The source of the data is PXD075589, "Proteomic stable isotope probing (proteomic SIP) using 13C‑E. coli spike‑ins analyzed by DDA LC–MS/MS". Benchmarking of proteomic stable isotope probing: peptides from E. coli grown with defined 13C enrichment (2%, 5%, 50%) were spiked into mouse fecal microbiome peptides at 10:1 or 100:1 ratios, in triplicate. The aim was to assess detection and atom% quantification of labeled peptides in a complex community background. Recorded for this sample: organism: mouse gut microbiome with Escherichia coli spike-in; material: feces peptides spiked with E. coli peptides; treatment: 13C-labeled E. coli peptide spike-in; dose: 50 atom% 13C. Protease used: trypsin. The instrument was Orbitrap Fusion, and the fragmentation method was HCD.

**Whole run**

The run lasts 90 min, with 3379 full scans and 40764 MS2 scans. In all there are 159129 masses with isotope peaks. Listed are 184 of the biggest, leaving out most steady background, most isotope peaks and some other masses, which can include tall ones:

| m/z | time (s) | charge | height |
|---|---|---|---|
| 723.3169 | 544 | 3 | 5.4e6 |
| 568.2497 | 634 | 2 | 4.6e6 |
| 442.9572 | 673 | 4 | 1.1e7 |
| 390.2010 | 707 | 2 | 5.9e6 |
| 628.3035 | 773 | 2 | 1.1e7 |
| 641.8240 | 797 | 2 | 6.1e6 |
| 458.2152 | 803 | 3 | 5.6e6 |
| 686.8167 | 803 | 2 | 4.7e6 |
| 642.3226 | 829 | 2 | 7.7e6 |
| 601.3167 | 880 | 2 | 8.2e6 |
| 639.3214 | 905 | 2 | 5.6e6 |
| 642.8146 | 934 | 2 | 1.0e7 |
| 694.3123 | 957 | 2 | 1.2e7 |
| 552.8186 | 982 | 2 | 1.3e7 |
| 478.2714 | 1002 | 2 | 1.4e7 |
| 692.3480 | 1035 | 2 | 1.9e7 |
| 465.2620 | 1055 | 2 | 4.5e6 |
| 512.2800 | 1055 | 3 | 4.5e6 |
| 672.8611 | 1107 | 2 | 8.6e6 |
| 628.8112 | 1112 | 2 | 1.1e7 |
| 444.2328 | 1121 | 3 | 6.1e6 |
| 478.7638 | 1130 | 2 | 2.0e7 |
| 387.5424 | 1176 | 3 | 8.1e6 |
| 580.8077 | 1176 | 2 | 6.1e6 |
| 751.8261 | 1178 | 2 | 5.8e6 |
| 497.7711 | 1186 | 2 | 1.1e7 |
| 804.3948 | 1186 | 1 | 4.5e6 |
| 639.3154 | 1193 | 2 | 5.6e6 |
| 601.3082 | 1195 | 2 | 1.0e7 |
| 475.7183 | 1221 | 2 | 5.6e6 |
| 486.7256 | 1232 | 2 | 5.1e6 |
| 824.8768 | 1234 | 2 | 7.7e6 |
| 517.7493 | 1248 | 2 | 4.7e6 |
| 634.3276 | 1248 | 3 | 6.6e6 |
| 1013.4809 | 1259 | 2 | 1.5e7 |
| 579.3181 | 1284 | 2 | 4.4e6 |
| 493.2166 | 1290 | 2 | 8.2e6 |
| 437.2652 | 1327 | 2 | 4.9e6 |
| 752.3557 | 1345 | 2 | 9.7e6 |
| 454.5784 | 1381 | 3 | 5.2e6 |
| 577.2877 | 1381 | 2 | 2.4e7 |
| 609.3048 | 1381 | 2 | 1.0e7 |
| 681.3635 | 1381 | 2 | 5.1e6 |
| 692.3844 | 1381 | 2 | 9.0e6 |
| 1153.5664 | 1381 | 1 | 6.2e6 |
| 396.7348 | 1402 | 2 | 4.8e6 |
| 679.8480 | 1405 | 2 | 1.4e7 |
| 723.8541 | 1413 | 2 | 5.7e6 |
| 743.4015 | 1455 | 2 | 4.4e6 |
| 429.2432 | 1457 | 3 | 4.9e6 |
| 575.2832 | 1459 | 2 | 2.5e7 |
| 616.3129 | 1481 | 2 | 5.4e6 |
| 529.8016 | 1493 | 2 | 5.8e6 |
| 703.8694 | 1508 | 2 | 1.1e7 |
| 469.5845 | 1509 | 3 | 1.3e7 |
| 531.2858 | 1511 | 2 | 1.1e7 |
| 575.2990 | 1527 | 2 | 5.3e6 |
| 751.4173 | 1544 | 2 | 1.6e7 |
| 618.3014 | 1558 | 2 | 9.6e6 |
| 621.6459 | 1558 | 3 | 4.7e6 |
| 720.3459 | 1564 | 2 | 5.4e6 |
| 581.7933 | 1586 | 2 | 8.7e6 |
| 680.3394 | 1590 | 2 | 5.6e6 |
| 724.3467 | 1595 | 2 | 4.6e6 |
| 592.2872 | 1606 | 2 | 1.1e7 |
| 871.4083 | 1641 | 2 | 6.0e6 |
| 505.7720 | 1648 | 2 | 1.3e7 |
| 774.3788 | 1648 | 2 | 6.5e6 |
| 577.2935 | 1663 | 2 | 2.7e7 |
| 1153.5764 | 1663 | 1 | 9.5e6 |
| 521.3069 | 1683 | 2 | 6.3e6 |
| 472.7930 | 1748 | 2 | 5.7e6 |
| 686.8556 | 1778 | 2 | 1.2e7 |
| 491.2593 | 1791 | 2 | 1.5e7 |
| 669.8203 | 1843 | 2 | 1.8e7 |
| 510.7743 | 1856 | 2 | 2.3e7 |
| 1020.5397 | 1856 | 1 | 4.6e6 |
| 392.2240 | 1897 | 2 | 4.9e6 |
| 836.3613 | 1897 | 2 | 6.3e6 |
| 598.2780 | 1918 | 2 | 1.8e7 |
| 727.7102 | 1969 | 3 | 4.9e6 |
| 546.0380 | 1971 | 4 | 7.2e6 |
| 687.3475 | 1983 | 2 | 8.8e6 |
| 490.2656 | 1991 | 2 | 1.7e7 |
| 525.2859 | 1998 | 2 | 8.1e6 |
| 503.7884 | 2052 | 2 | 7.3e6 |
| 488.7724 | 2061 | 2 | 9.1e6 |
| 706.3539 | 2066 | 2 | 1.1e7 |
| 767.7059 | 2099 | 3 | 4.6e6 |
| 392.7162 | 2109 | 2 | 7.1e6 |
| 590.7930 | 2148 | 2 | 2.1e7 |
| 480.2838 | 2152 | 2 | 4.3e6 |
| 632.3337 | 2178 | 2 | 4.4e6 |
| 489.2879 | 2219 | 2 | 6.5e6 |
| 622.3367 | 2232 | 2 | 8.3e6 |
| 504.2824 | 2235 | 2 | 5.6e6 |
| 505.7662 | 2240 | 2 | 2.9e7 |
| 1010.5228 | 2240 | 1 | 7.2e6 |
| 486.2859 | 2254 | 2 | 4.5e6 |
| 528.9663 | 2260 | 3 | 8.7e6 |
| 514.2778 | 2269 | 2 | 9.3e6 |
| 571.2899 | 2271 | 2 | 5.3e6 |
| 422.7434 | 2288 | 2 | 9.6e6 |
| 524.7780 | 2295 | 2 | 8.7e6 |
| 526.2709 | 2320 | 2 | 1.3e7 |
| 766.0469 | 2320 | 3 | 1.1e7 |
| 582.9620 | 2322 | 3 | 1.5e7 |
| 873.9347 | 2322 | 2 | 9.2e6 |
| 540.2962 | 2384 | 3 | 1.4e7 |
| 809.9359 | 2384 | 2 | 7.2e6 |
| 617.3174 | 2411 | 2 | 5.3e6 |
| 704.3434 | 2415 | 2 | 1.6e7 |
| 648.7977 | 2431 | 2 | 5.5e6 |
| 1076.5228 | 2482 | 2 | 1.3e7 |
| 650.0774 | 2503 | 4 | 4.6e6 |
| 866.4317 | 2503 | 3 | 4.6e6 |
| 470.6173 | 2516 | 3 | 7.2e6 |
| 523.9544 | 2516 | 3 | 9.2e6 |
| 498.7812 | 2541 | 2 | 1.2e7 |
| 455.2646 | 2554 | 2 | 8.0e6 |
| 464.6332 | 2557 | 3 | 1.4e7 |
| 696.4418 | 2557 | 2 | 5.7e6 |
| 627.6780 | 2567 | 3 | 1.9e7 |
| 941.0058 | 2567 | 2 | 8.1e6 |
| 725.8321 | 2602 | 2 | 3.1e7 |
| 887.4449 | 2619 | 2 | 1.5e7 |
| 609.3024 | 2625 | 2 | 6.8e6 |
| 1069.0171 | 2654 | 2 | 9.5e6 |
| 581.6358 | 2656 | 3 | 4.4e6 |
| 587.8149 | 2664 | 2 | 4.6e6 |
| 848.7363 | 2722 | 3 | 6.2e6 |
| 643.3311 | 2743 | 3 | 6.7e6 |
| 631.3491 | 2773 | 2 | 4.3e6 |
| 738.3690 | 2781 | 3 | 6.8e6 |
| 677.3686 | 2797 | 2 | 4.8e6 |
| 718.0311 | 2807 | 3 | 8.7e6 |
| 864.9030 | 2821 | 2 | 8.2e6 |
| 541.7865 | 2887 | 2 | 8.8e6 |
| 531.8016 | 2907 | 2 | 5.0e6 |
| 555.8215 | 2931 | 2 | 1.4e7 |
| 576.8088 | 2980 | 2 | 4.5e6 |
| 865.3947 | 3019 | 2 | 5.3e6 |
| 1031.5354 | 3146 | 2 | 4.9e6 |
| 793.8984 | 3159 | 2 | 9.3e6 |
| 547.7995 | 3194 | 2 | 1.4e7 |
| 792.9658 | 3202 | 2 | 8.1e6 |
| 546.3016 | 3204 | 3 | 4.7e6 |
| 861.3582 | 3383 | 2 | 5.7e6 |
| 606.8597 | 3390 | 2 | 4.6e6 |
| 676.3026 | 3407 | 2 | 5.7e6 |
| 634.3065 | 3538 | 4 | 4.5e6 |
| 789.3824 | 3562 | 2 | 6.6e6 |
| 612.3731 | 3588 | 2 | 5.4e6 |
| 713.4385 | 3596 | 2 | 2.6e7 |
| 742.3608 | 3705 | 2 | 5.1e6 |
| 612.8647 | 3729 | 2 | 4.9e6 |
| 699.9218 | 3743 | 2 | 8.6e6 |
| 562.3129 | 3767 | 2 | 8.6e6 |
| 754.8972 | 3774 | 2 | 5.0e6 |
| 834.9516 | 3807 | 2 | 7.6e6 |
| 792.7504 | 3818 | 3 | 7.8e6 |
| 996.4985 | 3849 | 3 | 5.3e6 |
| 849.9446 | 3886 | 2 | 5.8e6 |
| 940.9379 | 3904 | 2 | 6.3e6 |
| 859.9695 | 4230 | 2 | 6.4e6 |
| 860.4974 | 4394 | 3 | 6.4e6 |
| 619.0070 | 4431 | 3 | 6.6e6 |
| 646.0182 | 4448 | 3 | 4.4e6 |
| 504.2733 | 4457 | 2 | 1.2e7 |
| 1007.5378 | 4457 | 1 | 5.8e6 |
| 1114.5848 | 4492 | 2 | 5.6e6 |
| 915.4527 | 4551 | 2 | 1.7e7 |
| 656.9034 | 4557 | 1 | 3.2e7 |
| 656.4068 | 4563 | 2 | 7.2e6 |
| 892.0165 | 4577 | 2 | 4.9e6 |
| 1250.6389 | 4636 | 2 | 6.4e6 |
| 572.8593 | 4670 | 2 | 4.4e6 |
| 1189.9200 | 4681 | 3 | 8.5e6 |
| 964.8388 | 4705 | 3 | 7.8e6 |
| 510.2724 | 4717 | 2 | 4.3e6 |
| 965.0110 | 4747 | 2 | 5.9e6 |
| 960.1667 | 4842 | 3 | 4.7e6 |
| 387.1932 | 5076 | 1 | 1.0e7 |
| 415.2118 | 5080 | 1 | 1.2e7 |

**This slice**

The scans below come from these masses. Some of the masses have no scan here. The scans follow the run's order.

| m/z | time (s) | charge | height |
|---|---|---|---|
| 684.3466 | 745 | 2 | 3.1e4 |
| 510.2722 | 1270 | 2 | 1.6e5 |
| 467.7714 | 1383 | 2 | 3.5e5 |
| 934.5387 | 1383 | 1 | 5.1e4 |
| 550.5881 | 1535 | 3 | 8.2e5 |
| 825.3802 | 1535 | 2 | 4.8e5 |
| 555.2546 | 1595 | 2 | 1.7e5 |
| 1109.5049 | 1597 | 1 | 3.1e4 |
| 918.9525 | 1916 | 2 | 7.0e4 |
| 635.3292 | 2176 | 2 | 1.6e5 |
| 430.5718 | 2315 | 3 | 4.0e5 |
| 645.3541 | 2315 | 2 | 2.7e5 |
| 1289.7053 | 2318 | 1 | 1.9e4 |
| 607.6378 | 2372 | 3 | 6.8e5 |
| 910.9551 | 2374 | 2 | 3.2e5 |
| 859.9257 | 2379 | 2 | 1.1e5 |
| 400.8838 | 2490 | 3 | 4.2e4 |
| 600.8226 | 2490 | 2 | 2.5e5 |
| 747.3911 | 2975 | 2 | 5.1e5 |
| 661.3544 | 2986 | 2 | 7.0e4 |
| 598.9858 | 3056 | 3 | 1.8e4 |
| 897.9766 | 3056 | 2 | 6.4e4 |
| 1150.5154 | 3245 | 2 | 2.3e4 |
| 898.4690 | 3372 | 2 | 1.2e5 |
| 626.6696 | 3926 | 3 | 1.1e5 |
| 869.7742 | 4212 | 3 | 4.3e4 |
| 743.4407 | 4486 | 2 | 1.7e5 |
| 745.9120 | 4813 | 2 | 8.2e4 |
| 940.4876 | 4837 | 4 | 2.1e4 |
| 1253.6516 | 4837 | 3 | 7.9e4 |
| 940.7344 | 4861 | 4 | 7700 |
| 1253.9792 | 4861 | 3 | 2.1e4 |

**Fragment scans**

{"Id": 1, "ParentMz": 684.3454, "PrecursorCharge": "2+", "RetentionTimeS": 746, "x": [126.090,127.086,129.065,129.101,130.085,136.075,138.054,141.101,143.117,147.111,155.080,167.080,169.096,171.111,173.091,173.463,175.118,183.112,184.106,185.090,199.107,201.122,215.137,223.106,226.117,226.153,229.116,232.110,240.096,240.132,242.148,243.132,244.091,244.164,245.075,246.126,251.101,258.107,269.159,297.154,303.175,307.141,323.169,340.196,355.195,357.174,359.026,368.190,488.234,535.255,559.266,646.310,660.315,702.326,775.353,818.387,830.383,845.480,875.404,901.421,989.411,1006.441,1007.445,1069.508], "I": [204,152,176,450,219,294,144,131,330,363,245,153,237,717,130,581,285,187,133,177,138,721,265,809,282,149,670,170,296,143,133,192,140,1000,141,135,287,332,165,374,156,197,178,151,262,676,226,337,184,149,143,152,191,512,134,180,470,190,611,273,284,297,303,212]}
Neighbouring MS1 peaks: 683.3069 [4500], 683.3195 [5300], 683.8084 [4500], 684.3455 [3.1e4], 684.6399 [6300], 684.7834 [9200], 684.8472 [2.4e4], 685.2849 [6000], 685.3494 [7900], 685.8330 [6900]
Best candidate: not identified

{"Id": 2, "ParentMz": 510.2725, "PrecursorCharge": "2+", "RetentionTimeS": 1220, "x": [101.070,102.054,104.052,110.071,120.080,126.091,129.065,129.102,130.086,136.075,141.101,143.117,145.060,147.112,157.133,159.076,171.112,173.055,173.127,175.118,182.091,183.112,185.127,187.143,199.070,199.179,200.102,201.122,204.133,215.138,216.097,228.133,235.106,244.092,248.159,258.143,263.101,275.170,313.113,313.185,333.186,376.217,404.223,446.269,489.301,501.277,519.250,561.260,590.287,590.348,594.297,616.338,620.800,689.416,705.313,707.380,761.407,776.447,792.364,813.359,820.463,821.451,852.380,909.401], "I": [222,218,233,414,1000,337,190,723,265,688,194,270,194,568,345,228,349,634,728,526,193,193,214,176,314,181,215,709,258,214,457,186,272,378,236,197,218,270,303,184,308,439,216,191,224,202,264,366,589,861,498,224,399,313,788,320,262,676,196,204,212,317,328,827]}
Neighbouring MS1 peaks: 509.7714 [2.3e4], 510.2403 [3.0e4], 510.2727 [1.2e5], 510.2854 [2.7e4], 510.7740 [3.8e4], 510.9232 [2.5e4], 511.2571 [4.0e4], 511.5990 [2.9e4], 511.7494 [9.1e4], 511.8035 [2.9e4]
Best candidate: SENVTITQK (prob. 95%)
Peaks accounted for: 101.070 (imm Q); 102.054 (imm E); 129.102 (y1-H2O); 130.086 (y1-NH3); 147.112 (y1); 199.070 (b2-H2O); 258.143 (y2-NH3); 275.170 (y2); 313.113 (b3-H2O); 376.217 (y3); 489.301 (y4); 590.348 (y5); 689.416 (y6)

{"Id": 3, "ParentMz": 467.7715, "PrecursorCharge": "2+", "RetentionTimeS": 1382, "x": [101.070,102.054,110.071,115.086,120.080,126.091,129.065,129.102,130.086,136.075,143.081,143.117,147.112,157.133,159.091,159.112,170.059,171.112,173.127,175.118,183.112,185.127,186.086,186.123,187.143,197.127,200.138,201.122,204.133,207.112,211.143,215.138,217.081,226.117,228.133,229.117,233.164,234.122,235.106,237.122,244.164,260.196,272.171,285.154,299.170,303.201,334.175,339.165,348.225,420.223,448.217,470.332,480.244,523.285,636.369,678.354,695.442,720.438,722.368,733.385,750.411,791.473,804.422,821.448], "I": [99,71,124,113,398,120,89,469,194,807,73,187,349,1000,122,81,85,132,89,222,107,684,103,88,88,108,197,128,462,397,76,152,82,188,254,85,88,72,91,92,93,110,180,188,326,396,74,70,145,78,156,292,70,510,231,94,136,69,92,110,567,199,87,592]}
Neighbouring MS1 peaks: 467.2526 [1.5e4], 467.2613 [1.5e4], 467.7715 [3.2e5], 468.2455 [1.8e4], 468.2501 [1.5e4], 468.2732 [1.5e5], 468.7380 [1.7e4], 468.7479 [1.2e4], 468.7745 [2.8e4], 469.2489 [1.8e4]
Best candidate: IANLGYVGK (prob. 99%)
Peaks accounted for: 129.102 (y1-H2O); 130.086 (y1-NH3); 136.075 (imm Y); 143.117 (LG-CO internal); 147.112 (y1); 157.133 (a2); 171.112 (LG internal); 185.127 (b2); 186.086 (AN internal); 186.123 (y2-H2O); 200.138 (NL-CO internal); 204.133 (y2); 228.133 (NL internal); 285.154 (NLG internal); 299.170 (b3); 303.201 (y3); 334.175 (LGY internal); 448.217 (NLGY internal); 523.285 (y5); 636.369 (y6); 733.385 (y7-NH3); 750.411 (y7); 804.422 (y8-NH3); 821.448 (y8)

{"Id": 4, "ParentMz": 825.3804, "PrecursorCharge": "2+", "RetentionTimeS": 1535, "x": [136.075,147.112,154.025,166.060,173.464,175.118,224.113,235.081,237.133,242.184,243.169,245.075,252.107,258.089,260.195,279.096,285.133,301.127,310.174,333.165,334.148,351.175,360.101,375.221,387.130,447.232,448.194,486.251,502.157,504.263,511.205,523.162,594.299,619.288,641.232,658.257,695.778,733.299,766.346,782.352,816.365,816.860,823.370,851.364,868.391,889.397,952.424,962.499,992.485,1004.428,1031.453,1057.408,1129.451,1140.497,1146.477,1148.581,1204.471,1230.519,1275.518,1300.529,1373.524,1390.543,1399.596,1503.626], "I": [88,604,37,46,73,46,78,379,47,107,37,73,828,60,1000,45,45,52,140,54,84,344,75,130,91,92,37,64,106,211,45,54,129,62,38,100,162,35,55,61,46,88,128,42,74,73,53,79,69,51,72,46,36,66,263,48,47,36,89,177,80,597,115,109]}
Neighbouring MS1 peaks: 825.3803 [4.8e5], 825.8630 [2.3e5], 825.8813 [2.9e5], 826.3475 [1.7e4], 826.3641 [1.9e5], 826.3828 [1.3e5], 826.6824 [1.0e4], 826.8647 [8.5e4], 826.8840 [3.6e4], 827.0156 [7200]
Best candidate: C[+57.0215]PEDRPIYDEDLK (prob. 99%)
Peaks accounted for: 136.075 (imm Y); 147.112 (y1); 242.184 (y2-H2O); 243.169 (y2-NH3); 245.075 (ED internal); 258.089 (b2); 260.195 (y2); 279.096 (YD internal); 360.101 (DED internal); 375.221 (y3); 387.130 (b3); 486.251 (y4-H2O); 502.157 (b4); 504.263 (y4); 523.162 (YDED internal); 619.288 (y5); 641.232 (b5-NH3); 658.257 (b5); 695.778 (b11++); 733.299 (PIYDED internal); 782.352 (y6); 816.365 (precursor-H2O++); 816.860 (precursor-NH3++); 851.364 (b7-NH3); 868.391 (b7); 992.485 (y8); 1031.453 (b8); 1129.451 (b9-NH3); 1146.477 (b9); 1148.581 (y9); 1275.518 (b10); 1373.524 (b11-NH3); 1390.543 (b11); 1503.626 (b12)
Probable second peptide in the scan: NHVC[+57.0215]STWGDFHYK, charge 2, m/z 825.86; its peaks: 252.107 (b2); 310.174 (y2); 351.175 (b3); 447.232 (y3); 511.205 (b4); 594.299 (y4); 766.346 (y6); 952.424 (y7); 1057.408 (b9); 1140.497 (y9); 1204.471 (b10); 1300.529 (y10); 1399.596 (y11)

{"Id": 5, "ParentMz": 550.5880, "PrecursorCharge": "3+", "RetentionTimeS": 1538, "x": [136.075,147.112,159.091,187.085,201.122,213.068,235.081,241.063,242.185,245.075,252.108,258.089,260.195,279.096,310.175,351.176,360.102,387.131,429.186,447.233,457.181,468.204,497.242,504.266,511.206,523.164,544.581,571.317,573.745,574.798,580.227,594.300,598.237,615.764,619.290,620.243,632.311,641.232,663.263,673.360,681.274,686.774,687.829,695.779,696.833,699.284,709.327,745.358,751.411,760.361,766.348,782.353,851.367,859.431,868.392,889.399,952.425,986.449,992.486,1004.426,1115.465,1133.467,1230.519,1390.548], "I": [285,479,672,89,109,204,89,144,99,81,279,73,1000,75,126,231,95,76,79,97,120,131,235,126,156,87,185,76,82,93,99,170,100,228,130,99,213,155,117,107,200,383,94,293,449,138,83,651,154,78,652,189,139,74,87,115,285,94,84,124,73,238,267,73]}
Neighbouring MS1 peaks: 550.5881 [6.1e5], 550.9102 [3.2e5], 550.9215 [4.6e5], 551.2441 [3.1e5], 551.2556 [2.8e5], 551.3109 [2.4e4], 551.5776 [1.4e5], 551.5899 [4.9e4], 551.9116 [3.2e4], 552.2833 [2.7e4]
The same neutral mass as scan 4, in a different charge state and at about the same time. Recurring here: that scan's b11, b11++, y1, y2, y4, y5, y6 and y8.
Best candidate: C[+57.0215]PEDRPIYDEDLK (prob. 99%)
Peaks accounted for: 136.075 (imm Y); 147.112 (y1); 242.185 (y2-H2O); 245.075 (ED internal); 258.089 (b2); 260.195 (y2); 279.096 (YD internal); 360.102 (DED internal); 387.131 (b3); 497.242 (y12+++); 504.266 (y4); 523.164 (YDED internal); 544.581 (precursor-H2O+++); 573.745 (b9++); 574.798 (y9++); 619.290 (y5); 632.311 (y10++); 641.232 (b5-NH3); 686.774 (b11-H2O++); 687.829 (y11-H2O++); 695.779 (b11++); 696.833 (y11++); 745.358 (y12++); 782.353 (y6); 851.367 (b7-NH3); 868.392 (b7); 992.486 (y8); 1390.548 (b11)
Probable second peptide in the scan: NHVC[+57.0215]STWGDFHYK, charge 3, m/z 550.91; its peaks: 252.108 (b2); 310.175 (y2); 351.176 (b3); 447.233 (y3); 511.206 (b4); 594.300 (y4); 598.237 (b5); 699.284 (b6); 709.327 (y5); 766.348 (y6); 952.425 (y7)

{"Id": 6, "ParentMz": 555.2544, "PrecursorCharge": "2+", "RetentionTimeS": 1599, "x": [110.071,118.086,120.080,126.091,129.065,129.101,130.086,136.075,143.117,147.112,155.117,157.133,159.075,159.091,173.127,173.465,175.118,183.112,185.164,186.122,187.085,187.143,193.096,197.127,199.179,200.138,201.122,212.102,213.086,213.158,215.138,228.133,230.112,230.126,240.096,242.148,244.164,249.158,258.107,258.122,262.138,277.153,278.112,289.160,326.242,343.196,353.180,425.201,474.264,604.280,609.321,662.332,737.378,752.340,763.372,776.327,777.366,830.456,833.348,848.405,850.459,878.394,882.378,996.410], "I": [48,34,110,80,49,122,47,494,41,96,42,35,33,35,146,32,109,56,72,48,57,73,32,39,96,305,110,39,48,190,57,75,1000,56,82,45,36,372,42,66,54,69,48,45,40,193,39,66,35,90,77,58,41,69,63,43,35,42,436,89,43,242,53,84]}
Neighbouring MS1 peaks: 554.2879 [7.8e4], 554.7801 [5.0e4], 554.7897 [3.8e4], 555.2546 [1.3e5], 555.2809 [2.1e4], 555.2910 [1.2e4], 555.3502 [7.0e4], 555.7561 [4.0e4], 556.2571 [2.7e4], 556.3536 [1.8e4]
Best candidate: LYGGDWENR (prob. 99%)
Peaks accounted for: 136.075 (imm Y); 159.091 (imm W); 175.118 (y1); 249.158 (a2); 277.153 (b2); 278.112 (YGG internal); 289.160 (y2); 604.280 (y4); 776.327 (y6); 833.348 (y7); 996.410 (y8)

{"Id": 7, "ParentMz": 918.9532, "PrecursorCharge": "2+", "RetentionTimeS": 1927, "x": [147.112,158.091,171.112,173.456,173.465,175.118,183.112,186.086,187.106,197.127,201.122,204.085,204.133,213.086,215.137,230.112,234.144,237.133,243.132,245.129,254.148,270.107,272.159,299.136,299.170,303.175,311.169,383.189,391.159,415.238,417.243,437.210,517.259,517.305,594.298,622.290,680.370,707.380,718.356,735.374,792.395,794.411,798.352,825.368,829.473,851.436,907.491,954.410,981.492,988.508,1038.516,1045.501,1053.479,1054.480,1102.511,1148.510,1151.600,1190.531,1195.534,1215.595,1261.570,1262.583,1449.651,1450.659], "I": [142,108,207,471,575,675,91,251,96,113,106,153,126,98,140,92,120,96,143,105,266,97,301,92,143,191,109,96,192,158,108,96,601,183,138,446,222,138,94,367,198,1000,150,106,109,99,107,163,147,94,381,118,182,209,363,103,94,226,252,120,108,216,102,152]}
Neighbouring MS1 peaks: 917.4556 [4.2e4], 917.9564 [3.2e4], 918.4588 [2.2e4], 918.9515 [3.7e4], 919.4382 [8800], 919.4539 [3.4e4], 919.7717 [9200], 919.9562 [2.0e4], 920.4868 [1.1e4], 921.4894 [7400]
Best candidate: GQLEGHLGPETPLAM[+15.9949]DR (prob. 90%)
Peaks accounted for: 158.091 (a2); 175.118 (y1); 186.086 (b2); 299.170 (b3); 437.210 (LEGH internal); 594.298 (a6); 622.290 (b6); 707.380 (a7); 718.356 (y6); 735.374 (b7); 792.395 (b8); 981.492 (y9-CH4SO); 1038.516 (y10-CH4SO); 1045.501 (y9); 1102.511 (y10); 1151.600 (y11-CH4SO); 1215.595 (y11)

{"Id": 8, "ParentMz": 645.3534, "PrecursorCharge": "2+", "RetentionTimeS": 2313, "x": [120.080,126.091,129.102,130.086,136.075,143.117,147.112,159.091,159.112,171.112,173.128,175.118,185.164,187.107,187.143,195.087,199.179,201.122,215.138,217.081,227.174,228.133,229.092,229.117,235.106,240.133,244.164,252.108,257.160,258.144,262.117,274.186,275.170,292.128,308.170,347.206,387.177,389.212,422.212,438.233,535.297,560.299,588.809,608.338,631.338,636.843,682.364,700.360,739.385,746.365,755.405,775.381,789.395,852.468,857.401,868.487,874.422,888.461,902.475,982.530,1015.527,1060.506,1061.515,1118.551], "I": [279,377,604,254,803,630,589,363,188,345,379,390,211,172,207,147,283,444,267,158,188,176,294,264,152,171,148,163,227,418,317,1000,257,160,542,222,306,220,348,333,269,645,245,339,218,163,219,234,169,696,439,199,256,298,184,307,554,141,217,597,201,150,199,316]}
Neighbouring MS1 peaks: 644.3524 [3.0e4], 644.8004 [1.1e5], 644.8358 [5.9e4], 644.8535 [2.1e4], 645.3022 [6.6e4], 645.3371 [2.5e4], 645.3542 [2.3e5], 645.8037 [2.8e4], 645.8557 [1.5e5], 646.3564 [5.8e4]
Best candidate: LGHNLFGLYQK (prob. 99%)
Peaks accounted for: 120.080 (imm F); 129.102 (y1-H2O); 130.086 (y1-NH3); 136.075 (imm Y); 143.117 (a2); 147.112 (y1); 171.112 (b2); 195.087 (GH internal); 228.133 (NL internal); 252.108 (HN internal); 257.160 (y2-H2O); 258.144 (y2-NH3); 275.170 (y2); 292.128 (YQ internal); 308.170 (b3); 422.212 (b4); 438.233 (y3); 535.297 (b5); 560.299 (y9++); 588.809 (y10++); 608.338 (y5); 636.843 (precursor-NH3++); 682.364 (b6); 739.385 (b7); 755.405 (y6); 852.468 (b8); 868.487 (y7); 982.530 (y8); 1015.527 (b9)

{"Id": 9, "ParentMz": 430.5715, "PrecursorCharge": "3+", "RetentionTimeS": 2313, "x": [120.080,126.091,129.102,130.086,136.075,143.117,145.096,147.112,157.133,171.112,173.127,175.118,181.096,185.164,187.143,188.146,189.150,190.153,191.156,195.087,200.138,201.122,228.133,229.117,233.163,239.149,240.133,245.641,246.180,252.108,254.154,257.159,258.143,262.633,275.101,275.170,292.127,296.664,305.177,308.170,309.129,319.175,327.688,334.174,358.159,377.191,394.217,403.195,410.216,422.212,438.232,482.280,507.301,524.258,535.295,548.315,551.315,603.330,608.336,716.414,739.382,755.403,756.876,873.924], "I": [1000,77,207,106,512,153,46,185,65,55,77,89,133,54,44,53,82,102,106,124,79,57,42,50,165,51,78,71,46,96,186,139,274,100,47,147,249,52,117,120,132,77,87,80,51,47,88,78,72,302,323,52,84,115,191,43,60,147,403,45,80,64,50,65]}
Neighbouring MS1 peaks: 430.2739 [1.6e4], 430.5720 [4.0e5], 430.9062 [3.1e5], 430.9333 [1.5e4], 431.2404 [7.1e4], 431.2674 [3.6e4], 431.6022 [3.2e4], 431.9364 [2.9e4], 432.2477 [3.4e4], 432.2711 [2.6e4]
The same neutral mass as scan 8, at another charge and at about the same time. Shared peaks include scan 8's b4, b5, b7, y1, y2, y3, y5 and y6.
Best candidate: LGHNLFGLYQK (prob. 99%)
Peaks accounted for: 120.080 (imm F); 129.102 (y1-H2O); 130.086 (y1-NH3); 136.075 (imm Y); 143.117 (a2); 147.112 (y1); 171.112 (b2); 195.087 (GH internal); 200.138 (NL-CO internal); 228.133 (NL internal); 252.108 (HN internal); 257.159 (y2-H2O); 258.143 (y2-NH3); 275.170 (y2); 292.127 (YQ internal); 308.170 (b3); 309.129 (GHN internal); 334.174 (GLY internal); 394.217 (a4); 422.212 (b4); 438.232 (y3); 507.301 (a5); 535.295 (b5); 551.315 (y4); 608.336 (y5); 739.382 (b7); 755.403 (y6)

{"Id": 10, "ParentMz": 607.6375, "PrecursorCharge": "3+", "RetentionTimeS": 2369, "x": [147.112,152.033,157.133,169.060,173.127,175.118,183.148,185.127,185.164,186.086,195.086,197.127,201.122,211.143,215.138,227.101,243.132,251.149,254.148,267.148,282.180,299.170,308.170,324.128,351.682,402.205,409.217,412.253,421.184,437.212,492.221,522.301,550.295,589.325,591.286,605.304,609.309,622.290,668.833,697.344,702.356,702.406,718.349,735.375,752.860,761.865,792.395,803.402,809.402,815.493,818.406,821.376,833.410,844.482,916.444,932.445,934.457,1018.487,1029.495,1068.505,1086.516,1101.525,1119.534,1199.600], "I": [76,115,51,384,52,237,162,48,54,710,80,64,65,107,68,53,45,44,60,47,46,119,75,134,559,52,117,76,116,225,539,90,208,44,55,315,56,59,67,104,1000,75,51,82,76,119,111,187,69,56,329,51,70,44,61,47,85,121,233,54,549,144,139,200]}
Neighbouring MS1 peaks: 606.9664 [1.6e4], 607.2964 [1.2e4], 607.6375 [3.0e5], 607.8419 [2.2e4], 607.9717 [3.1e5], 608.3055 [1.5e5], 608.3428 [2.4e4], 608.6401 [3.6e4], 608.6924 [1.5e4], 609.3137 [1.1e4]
Compared with scan 7, this peptide measures about 16.00 Da lighter. Shared peaks include that scan's b2, b3, b6, b7, b8 and y1. Moved by the same mass: that scan's y6 to 702.356, y9 to 1029.495, y10 to 1086.516, y11 to 1199.600.
Best candidate: GQLEGHLGPETPLAMDR (prob. 99%)
Peaks accounted for: 157.133 (LA-CO internal); 169.060 (b2-NH3); 175.118 (y1); 183.148 (PL-CO internal); 185.127 (LA internal); 186.086 (b2); 195.086 (GH internal); 211.143 (PL internal); 215.138 (LE-CO internal); 227.101 (PE internal); 243.132 (LE internal); 251.149 (HL internal); 282.180 (PLA internal); 299.170 (b3); 308.170 (GHL internal); 324.128 (EGH internal); 351.682 (y6++); 402.205 (y7++); 421.184 (y3); 437.212 (LEGH internal); 492.221 (y4); 605.304 (y5); 622.290 (b6); 668.833 (y12++); 697.344 (y13++); 702.356 (y6); 718.349 (b7-NH3); 735.375 (b7); 752.860 (y14-H2O++); 761.865 (y14++); 792.395 (b8); 803.402 (y7); 809.402 (y15-H2O++); 818.406 (y15++); 932.445 (y8); 1018.487 (b10); 1029.495 (y9); 1068.505 (y10-H2O); 1086.516 (y10); 1101.525 (b11-H2O); 1119.534 (b11); 1199.600 (y11)

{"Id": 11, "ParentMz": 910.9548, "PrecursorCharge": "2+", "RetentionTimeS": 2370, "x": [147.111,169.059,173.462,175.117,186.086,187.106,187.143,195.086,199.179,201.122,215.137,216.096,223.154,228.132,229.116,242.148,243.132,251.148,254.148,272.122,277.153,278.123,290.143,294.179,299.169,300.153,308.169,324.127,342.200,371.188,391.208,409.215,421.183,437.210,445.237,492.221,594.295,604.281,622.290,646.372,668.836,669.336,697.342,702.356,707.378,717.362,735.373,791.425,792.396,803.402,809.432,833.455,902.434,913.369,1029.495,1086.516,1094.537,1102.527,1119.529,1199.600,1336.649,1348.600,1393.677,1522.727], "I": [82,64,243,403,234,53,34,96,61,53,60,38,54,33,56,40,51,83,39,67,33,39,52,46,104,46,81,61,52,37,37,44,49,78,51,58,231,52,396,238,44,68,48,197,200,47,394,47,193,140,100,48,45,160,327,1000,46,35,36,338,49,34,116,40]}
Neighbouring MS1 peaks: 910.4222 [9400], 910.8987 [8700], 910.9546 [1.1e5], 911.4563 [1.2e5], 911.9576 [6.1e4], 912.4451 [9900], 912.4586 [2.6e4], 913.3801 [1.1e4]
Same neutral mass as scan 10, at another charge and at about the same time. Recurring here: scan 10's y4, y6, y7, y9, y10, y11, y12++ and y13++.
Best candidate: GQLEGHLGPETPLAMDR (prob. 99%)
Peaks accounted for: 169.059 (b2-NH3); 175.117 (y1); 186.086 (b2); 195.086 (GH internal); 215.137 (LE-CO internal); 223.154 (HL-CO internal); 242.148 (QL internal); 243.132 (LE internal); 251.148 (HL internal); 290.143 (y2); 299.169 (b3); 300.153 (LEG internal); 308.169 (GHL internal); 324.127 (EGH internal); 371.188 (QLE internal); 421.183 (y3); 437.210 (LEGH internal); 492.221 (y4); 594.295 (a6); 604.281 (b6-H2O); 622.290 (b6); 668.836 (y12++); 669.336 (y12++ isotope); 697.342 (y13++); 702.356 (y6); 707.378 (a7); 717.362 (b7-H2O); 735.373 (b7); 792.396 (b8); 803.402 (y7); 902.434 (precursor-NH3++); 1029.495 (y9); 1086.516 (y10); 1119.529 (b11); 1199.600 (y11); 1336.649 (y12); 1393.677 (y13); 1522.727 (y14)

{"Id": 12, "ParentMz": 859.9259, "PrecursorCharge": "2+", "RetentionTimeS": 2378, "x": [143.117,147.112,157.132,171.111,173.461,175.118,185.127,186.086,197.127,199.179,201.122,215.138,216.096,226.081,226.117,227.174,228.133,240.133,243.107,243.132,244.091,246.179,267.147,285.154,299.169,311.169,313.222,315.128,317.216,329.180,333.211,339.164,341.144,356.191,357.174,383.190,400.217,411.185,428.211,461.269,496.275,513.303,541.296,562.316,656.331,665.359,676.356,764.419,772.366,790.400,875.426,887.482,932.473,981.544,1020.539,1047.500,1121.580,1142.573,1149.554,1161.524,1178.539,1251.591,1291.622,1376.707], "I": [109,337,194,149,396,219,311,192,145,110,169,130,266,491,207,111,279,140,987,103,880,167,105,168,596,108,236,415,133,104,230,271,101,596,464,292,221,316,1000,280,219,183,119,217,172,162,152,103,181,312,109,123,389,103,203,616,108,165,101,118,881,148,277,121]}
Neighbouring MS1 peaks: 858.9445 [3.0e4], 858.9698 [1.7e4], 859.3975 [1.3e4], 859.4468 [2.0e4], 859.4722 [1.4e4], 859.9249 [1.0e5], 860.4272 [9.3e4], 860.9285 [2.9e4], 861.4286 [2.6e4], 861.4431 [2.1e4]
Best candidate: LANEIMDAANNTGASVK (prob. 99%)
Peaks accounted for: 147.112 (y1); 157.132 (a2); 185.127 (b2); 216.096 (GAS internal); 246.179 (y2); 299.169 (b3); 315.128 (ANE internal); 333.211 (y3); 339.164 (NEI-H2O internal); 357.174 (NEI internal); 400.217 (a4); 411.185 (b4-NH3); 428.211 (b4); 461.269 (y5); 513.303 (a5); 541.296 (b5); 562.316 (y6); 676.356 (y7); 790.400 (y8); 932.473 (y10); 1047.500 (y11); 1178.539 (y12); 1291.622 (y13)

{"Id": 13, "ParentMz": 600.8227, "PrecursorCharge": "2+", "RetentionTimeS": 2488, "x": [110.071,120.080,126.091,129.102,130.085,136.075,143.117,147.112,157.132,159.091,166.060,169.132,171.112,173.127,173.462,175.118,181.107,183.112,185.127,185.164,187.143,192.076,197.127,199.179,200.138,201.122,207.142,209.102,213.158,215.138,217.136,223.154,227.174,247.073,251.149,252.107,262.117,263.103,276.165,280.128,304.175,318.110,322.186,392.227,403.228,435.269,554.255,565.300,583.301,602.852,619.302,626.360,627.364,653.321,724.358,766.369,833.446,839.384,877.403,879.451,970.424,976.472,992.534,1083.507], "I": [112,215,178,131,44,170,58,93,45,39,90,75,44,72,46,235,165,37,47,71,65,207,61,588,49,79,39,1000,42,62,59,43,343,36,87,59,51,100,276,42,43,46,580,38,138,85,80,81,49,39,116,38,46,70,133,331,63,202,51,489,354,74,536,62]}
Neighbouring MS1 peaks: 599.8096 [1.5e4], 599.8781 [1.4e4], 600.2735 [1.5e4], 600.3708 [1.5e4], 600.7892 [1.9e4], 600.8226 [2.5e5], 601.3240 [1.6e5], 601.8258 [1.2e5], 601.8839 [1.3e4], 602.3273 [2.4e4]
Best candidate: AHLLFTDLDR (prob. 99%)
Peaks accounted for: 110.071 (imm H); 120.080 (imm F); 175.118 (y1); 181.107 (a2); 199.179 (LL-CO internal); 209.102 (b2); 223.154 (HL-CO internal); 227.174 (LL internal); 251.149 (HL internal); 304.175 (b3-H2O); 322.186 (b3); 403.228 (y3); 435.269 (b4); 565.300 (y9++); 619.302 (y5); 766.369 (y6); 879.451 (y7); 992.534 (y8)

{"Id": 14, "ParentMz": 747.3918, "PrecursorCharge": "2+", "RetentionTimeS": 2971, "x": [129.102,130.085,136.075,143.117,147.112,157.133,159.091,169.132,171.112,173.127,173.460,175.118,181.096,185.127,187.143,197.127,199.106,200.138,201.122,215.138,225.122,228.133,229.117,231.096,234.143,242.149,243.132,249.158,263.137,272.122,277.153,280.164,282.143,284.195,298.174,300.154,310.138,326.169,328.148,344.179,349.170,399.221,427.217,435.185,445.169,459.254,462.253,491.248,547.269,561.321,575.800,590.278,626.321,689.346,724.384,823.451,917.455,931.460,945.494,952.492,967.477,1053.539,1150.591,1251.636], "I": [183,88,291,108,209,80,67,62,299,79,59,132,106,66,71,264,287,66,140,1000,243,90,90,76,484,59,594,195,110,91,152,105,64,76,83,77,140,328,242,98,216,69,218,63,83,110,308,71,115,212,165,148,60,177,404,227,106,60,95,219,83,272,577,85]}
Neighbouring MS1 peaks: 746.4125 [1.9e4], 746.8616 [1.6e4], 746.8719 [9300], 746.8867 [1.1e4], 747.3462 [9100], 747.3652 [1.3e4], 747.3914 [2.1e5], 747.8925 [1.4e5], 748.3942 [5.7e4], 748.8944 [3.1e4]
Best candidate: ELTPTEVYVLDSK (prob. 99%)
Peaks accounted for: 129.102 (y1-H2O); 130.085 (y1-NH3); 136.075 (imm Y); 147.112 (y1); 171.112 (TP-CO internal); 181.096 (TP-H2O internal); 199.106 (TP internal); 201.122 (EV-CO internal); 215.138 (a2); 225.122 (b2-H2O); 229.117 (EV internal); 231.096 (TE internal); 234.143 (y2); 243.132 (b2); 263.137 (VY internal); 282.143 (TPT-H2O internal); 300.154 (TPT internal); 310.138 (PTE-H2O internal); 326.169 (b3-H2O); 328.148 (PTE internal); 344.179 (b3); 349.170 (y3); 427.217 (PTEV internal); 462.253 (y4); 491.248 (EVYV internal); 561.321 (y5); 575.800 (y10++); 590.278 (PTEVY internal); 626.321 (y11++); 689.346 (PTEVYV internal); 724.384 (y6); 823.451 (y7); 952.492 (y8); 1053.539 (y9); 1150.591 (y10); 1251.636 (y11)

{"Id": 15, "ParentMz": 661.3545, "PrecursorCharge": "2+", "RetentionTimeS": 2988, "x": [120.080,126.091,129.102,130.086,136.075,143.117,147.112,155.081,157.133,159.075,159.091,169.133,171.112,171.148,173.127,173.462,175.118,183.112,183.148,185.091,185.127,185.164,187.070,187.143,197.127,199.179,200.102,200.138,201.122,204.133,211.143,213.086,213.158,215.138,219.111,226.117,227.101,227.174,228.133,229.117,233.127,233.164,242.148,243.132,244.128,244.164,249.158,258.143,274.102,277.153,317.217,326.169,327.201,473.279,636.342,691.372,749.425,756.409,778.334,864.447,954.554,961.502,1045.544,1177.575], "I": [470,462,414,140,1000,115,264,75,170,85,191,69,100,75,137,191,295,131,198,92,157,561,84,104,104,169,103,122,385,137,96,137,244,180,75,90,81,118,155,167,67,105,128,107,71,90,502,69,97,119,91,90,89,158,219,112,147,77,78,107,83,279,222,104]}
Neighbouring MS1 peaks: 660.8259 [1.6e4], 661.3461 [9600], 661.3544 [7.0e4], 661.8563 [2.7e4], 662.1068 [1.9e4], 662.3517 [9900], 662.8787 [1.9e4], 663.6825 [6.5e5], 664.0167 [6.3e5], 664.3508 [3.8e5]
Best candidate: LYSDGINLELGK (prob. 90%)
Peaks accounted for: 129.102 (y1-H2O); 130.086 (y1-NH3); 136.075 (imm Y); 147.112 (y1); 204.133 (y2); 249.158 (a2); 277.153 (b2); 317.217 (y3); 1045.544 (y10)

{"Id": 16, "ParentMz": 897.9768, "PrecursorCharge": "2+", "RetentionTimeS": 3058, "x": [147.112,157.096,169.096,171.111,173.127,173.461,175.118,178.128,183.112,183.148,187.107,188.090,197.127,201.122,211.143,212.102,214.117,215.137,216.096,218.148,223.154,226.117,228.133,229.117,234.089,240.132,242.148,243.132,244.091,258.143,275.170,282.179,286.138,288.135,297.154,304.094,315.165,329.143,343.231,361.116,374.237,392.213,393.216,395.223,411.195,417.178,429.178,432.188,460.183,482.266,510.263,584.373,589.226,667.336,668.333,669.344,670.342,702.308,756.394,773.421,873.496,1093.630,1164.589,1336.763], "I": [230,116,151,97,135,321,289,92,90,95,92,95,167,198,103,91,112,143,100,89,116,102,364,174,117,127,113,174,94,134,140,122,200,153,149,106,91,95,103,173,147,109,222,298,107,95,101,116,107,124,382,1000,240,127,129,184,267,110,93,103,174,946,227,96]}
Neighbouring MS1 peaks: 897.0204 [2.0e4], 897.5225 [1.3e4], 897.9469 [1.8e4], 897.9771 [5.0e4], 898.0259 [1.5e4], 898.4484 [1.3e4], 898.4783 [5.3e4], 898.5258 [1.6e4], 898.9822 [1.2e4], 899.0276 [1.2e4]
Best candidate: GDMGVEIPAQNVPIVQK (prob. 99%)
Peaks accounted for: 147.112 (y1); 258.143 (y2-NH3); 275.170 (y2); 282.179 (IPA internal); 286.138 (GVE internal); 288.135 (MGV internal); 297.154 (PAQ internal); 304.094 (b3); 361.116 (b4); 374.237 (y3); 411.195 (PAQN internal); 417.178 (MGVE internal); 432.188 (a5); 460.183 (b5); 510.263 (PAQNV internal); 584.373 (y5); 589.226 (b6); 702.308 (b7); 1093.630 (y10)

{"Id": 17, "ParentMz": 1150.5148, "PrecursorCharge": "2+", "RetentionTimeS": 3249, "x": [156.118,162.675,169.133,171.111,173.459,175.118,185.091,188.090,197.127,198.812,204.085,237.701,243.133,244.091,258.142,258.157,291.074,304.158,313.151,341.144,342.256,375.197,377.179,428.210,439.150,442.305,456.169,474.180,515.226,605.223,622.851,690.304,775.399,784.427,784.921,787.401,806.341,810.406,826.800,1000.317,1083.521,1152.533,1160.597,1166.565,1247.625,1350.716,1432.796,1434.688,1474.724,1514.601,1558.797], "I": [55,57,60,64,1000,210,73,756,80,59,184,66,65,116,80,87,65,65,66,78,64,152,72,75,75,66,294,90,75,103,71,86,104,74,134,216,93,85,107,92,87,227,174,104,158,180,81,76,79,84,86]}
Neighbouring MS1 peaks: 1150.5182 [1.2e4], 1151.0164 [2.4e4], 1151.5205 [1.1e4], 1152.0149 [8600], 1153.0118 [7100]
Best candidate: ETQDMFDADSPLYGQQVAER (prob. 90%)
Peaks accounted for: 175.118 (y1); 304.158 (y2); 341.144 (b3-H2O); 375.197 (y3); 428.210 (QVAE internal); 456.169 (b4-H2O); 474.180 (b4); 605.223 (b5); 787.401 (y7); 1160.597 (y10); 1247.625 (y11)

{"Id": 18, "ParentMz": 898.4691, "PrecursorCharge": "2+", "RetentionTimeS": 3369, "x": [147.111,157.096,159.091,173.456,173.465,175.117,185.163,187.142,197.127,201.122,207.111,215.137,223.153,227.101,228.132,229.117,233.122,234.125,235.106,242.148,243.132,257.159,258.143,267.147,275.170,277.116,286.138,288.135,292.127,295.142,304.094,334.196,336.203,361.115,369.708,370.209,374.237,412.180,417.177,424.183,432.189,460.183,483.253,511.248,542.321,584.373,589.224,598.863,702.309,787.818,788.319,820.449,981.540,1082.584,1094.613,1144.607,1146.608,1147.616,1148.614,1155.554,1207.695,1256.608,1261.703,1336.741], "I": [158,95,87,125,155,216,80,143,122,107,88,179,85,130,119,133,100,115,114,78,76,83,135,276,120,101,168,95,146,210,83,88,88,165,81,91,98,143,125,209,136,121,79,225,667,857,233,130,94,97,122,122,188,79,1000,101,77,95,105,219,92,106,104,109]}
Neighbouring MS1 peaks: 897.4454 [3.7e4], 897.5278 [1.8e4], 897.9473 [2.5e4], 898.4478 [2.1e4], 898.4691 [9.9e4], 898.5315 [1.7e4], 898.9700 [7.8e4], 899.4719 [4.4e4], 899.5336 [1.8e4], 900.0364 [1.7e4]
Against scan 16, this peptide measures about 0.98 Da heavier. Recurring here: that scan's b4, b5, b6, b7, y1, y2, y3 and y5. Shifted by that mass: that scan's y10 to 1094.613.
Best candidate: GDMGVEIPAQN[+0.9840]VPIVQK (prob. 60%); else GDMGVEIPAQ[+0.9840]NVPIVQK (prob. 35%)
Localization is not certain.
Peaks accounted for (top candidate): 147.111 (y1); 257.159 (y2-H2O); 258.143 (y2-NH3); 275.170 (y2); 286.138 (GVE internal); 288.135 (MGV internal); 304.094 (b3); 361.115 (b4); 374.237 (y3); 412.180 (PAQN[+0.9840] internal); 417.177 (MGVE internal); 432.189 (a5); 460.183 (b5); 511.248 (PAQN[+0.9840]V internal); 584.373 (y5); 589.224 (b6); 702.309 (b7); 1094.613 (y10); 1207.695 (y11); 1336.741 (y12)

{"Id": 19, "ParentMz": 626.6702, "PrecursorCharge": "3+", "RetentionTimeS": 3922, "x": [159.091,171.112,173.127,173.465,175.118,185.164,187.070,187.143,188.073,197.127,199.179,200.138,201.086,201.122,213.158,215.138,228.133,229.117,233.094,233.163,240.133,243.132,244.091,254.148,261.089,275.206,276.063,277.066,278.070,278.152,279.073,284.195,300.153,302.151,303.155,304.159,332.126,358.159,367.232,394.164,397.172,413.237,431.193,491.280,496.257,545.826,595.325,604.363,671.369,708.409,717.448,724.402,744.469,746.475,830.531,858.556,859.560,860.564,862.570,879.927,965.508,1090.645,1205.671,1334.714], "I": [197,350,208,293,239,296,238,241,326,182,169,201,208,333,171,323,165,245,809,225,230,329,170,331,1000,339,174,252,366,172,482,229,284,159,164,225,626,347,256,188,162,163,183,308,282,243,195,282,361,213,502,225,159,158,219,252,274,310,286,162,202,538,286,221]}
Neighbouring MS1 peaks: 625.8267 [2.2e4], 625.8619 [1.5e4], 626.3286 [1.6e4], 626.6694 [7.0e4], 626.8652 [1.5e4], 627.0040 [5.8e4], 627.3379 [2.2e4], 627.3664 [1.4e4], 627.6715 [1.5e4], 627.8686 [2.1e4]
Best candidate: not identified

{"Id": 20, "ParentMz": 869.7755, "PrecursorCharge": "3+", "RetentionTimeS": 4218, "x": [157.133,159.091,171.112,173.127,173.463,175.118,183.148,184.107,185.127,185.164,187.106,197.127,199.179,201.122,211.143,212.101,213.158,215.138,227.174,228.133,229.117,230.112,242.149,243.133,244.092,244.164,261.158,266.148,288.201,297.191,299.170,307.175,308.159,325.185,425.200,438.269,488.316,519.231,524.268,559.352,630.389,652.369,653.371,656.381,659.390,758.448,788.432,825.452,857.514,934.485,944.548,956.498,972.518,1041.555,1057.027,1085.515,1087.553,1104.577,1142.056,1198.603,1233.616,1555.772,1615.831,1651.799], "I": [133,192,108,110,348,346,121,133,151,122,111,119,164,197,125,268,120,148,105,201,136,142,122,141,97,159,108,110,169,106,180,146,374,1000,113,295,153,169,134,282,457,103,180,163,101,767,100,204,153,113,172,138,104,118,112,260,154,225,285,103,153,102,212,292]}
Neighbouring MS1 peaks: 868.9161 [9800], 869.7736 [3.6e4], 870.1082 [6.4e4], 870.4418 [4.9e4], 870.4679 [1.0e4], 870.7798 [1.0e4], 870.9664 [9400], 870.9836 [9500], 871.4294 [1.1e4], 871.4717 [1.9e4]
Best candidate: NPIIFSFHPSAYEC[+57.0215]SVQAATVIR (prob. 99%)
Peaks accounted for: 173.127 (TV-CO internal); 175.118 (y1); 183.148 (PI-CO internal); 184.107 (a2); 185.164 (VI-CO internal); 187.106 (SV internal); 199.179 (II-CO internal); 201.122 (TV internal); 211.143 (PI internal); 212.101 (b2); 213.158 (VI internal); 227.174 (II internal); 228.133 (VQ internal); 261.158 (IF internal); 288.201 (y2); 297.191 (a3); 299.170 (VQA internal); 307.175 (b3-H2O); 308.159 (b3-NH3); 325.185 (b3); 438.269 (b4); 488.316 (y4); 519.231 (FSFH internal); 559.352 (y5); 630.389 (y6); 758.448 (y7); 857.514 (y8); 944.548 (y9); 956.498 (b8); 1085.515 (y19++); 1087.553 (y10-NH3); 1104.577 (y10); 1142.056 (y20++); 1198.603 (y21++); 1233.616 (y11); 1651.799 (y15)

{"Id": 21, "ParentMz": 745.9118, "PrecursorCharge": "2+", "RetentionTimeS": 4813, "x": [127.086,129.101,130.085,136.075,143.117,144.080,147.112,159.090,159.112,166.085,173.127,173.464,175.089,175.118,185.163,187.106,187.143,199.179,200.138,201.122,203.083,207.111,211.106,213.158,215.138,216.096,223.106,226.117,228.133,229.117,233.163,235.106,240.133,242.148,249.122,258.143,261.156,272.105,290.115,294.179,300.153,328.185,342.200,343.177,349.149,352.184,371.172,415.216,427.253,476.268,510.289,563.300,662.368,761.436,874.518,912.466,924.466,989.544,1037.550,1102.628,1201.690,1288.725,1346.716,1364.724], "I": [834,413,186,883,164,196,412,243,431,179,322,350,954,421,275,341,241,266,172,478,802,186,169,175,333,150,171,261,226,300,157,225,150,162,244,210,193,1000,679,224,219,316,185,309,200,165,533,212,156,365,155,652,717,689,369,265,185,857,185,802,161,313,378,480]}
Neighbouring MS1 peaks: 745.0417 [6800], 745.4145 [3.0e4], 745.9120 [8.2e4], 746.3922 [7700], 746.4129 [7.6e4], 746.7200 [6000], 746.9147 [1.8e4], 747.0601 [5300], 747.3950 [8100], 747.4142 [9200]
Best candidate: AMSVLDLVVSSLEK (prob. 99%)
Peaks accounted for: 129.101 (y1-H2O); 130.085 (y1-NH3); 147.112 (y1); 159.112 (SV-CO internal); 173.127 (SL-CO internal); 175.089 (a2); 185.163 (VL-CO internal); 187.106 (SV internal); 201.122 (SL internal); 203.083 (b2); 213.158 (VL internal); 229.117 (LD internal); 258.143 (y2-H2O); 272.105 (b3-H2O); 290.115 (b3); 328.185 (VLD internal); 342.200 (LDL internal); 371.172 (b4-H2O); 415.216 (SVLD internal); 427.253 (DLVV internal); 476.268 (y4); 563.300 (y5); 662.368 (y6); 761.436 (y7); 874.518 (y8); 989.544 (y9); 1102.628 (y10); 1201.690 (y11); 1288.725 (y12)

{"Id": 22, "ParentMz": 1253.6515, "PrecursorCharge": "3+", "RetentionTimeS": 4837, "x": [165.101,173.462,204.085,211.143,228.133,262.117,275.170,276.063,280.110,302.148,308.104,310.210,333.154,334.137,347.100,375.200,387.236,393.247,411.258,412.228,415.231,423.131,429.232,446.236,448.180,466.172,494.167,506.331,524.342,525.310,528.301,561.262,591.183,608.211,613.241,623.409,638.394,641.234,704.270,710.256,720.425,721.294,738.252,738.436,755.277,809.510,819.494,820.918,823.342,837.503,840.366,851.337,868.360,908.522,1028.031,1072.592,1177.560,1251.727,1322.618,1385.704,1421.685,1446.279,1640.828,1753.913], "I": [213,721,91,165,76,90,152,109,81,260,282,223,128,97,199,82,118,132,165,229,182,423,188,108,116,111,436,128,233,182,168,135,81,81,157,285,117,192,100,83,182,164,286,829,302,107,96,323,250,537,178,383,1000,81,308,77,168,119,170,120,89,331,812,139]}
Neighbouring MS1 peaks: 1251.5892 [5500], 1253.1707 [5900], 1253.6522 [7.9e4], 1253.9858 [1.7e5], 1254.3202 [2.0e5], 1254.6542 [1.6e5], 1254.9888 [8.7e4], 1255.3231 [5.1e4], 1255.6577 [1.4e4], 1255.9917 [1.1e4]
Best candidate: FC[+57.0215]DAFNIPLVTLVDVPGFLPGTGQEYNGVILHGAK (prob. 90%)
Peaks accounted for: 211.143 (IP internal); 228.133 (NI internal); 262.117 (FN internal); 275.170 (y3); 276.063 (C[+57.0215]D internal); 280.110 (a2); 302.148 (PGF internal); 308.104 (b2); 310.210 (PLV internal); 333.154 (AFN internal); 334.137 (DAF internal); 347.100 (C[+57.0215]DA internal); 375.200 (FNI internal); 411.258 (PLVT internal); 412.228 (y4); 415.231 (PGFL internal); 423.131 (b3); 429.232 (TLVD internal); 446.236 (AFNI internal); 448.180 (DAFN internal); 466.172 (a4); 494.167 (b4); 524.342 (PLVTL internal); 525.310 (y5); 613.241 (a5); 623.409 (PLVTLV internal); 638.394 (y6); 641.234 (b5); 738.252 (b6-NH3); 755.277 (b6); 820.918 (y16++); 840.366 (a7); 851.337 (b7-NH3); 868.360 (b7); 908.522 (y9); 1028.031 (y20++); 1177.560 (b10); 1385.704 (y13); 1446.279 (y28++); 1640.828 (y16); 1753.913 (y17)

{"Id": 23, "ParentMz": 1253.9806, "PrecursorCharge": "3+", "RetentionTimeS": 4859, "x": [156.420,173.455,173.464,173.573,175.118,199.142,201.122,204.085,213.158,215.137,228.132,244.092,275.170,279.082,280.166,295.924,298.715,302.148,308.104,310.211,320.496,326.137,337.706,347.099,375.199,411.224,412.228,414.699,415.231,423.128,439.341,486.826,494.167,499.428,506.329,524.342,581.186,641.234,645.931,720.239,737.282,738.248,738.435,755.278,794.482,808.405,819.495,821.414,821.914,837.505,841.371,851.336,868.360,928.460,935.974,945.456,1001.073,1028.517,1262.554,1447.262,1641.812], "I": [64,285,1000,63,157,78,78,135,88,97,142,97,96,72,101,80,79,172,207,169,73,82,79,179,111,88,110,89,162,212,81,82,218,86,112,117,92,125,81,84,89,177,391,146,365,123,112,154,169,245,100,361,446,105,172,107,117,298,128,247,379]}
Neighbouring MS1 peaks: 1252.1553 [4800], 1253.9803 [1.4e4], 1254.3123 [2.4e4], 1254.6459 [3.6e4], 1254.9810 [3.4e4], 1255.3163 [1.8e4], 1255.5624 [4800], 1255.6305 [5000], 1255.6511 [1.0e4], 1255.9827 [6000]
Compared with scan 22, the neutral mass is about 0.99 Da heavier. Recurring here: scan 22's b2, b3, b4, b5, b6, b7, y3 and y4. Moved by the same mass, divided by the ion's charge: scan 22's y16 to 1641.812, y16++ to 821.414, y20++ to 1028.517.
Best candidate: FC[+57.0215]DAFNIPLVTLVDVPGFLPGTGQEYN[+0.9840]GVILHGAK (prob. 90%)
Peaks accounted for: 201.122 (y2-NH3); 275.170 (y3); 302.148 (PGF internal); 308.104 (b2); 310.211 (PLV internal); 347.099 (C[+57.0215]DA internal); 375.199 (FNI internal); 411.224 (VDVP internal); 412.228 (y4); 415.231 (PGFL internal); 423.128 (b3); 494.167 (b4); 524.342 (PLVTL internal); 641.234 (b5); 738.248 (b6-NH3); 755.278 (b6); 794.482 (y8); 821.414 (y16++); 821.914 (y16++ isotope); 851.336 (b7-NH3); 868.360 (b7); 1028.517 (y20++); 1641.812 (y16)

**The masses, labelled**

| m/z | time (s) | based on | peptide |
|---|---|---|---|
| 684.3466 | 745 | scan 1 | not assigned |
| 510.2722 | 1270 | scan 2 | SENVTITQK |
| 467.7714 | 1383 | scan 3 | IANLGYVGK |
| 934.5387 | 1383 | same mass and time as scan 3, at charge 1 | IANLGYVGK |
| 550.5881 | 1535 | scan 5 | C[+57.0215]PEDRPIYDEDLK |
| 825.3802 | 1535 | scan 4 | C[+57.0215]PEDRPIYDEDLK |
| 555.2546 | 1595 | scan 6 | LYGGDWENR |
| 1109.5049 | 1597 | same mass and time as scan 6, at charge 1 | LYGGDWENR |
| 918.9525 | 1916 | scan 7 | GQLEGHLGPETPLAM[+15.9949]DR |
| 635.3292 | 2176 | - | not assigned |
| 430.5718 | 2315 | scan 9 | LGHNLFGLYQK |
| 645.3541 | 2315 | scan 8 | LGHNLFGLYQK |
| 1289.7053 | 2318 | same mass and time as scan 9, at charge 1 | LGHNLFGLYQK |
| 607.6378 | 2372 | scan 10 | GQLEGHLGPETPLAMDR |
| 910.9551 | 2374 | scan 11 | GQLEGHLGPETPLAMDR |
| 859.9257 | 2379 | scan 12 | LANEIMDAANNTGASVK |
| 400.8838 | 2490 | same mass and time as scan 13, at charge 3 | AHLLFTDLDR |
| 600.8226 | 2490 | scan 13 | AHLLFTDLDR |
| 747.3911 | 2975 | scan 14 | ELTPTEVYVLDSK |
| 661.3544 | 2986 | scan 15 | LYSDGINLELGK |
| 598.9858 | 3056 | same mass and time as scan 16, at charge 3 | GDMGVEIPAQNVPIVQK |
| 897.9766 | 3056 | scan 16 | GDMGVEIPAQNVPIVQK |
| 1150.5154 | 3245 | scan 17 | ETQDMFDADSPLYGQQVAER |
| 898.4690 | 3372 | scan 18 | GDMGVEIPAQN[+0.9840]VPIVQK (site uncertain) |
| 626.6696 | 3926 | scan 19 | not assigned |
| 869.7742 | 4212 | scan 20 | NPIIFSFHPSAYEC[+57.0215]SVQAATVIR |
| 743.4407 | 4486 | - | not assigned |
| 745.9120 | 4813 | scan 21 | AMSVLDLVVSSLEK |
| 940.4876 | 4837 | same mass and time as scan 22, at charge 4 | FC[+57.0215]DAFNIPLVTLVDVPGFLPGTGQEYNGVILHGAK |
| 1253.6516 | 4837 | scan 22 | FC[+57.0215]DAFNIPLVTLVDVPGFLPGTGQEYNGVILHGAK |
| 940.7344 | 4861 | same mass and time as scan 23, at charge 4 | FC[+57.0215]DAFNIPLVTLVDVPGFLPGTGQEYN[+0.9840]GVILHGAK |
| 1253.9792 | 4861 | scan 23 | FC[+57.0215]DAFNIPLVTLVDVPGFLPGTGQEYN[+0.9840]GVILHGAK |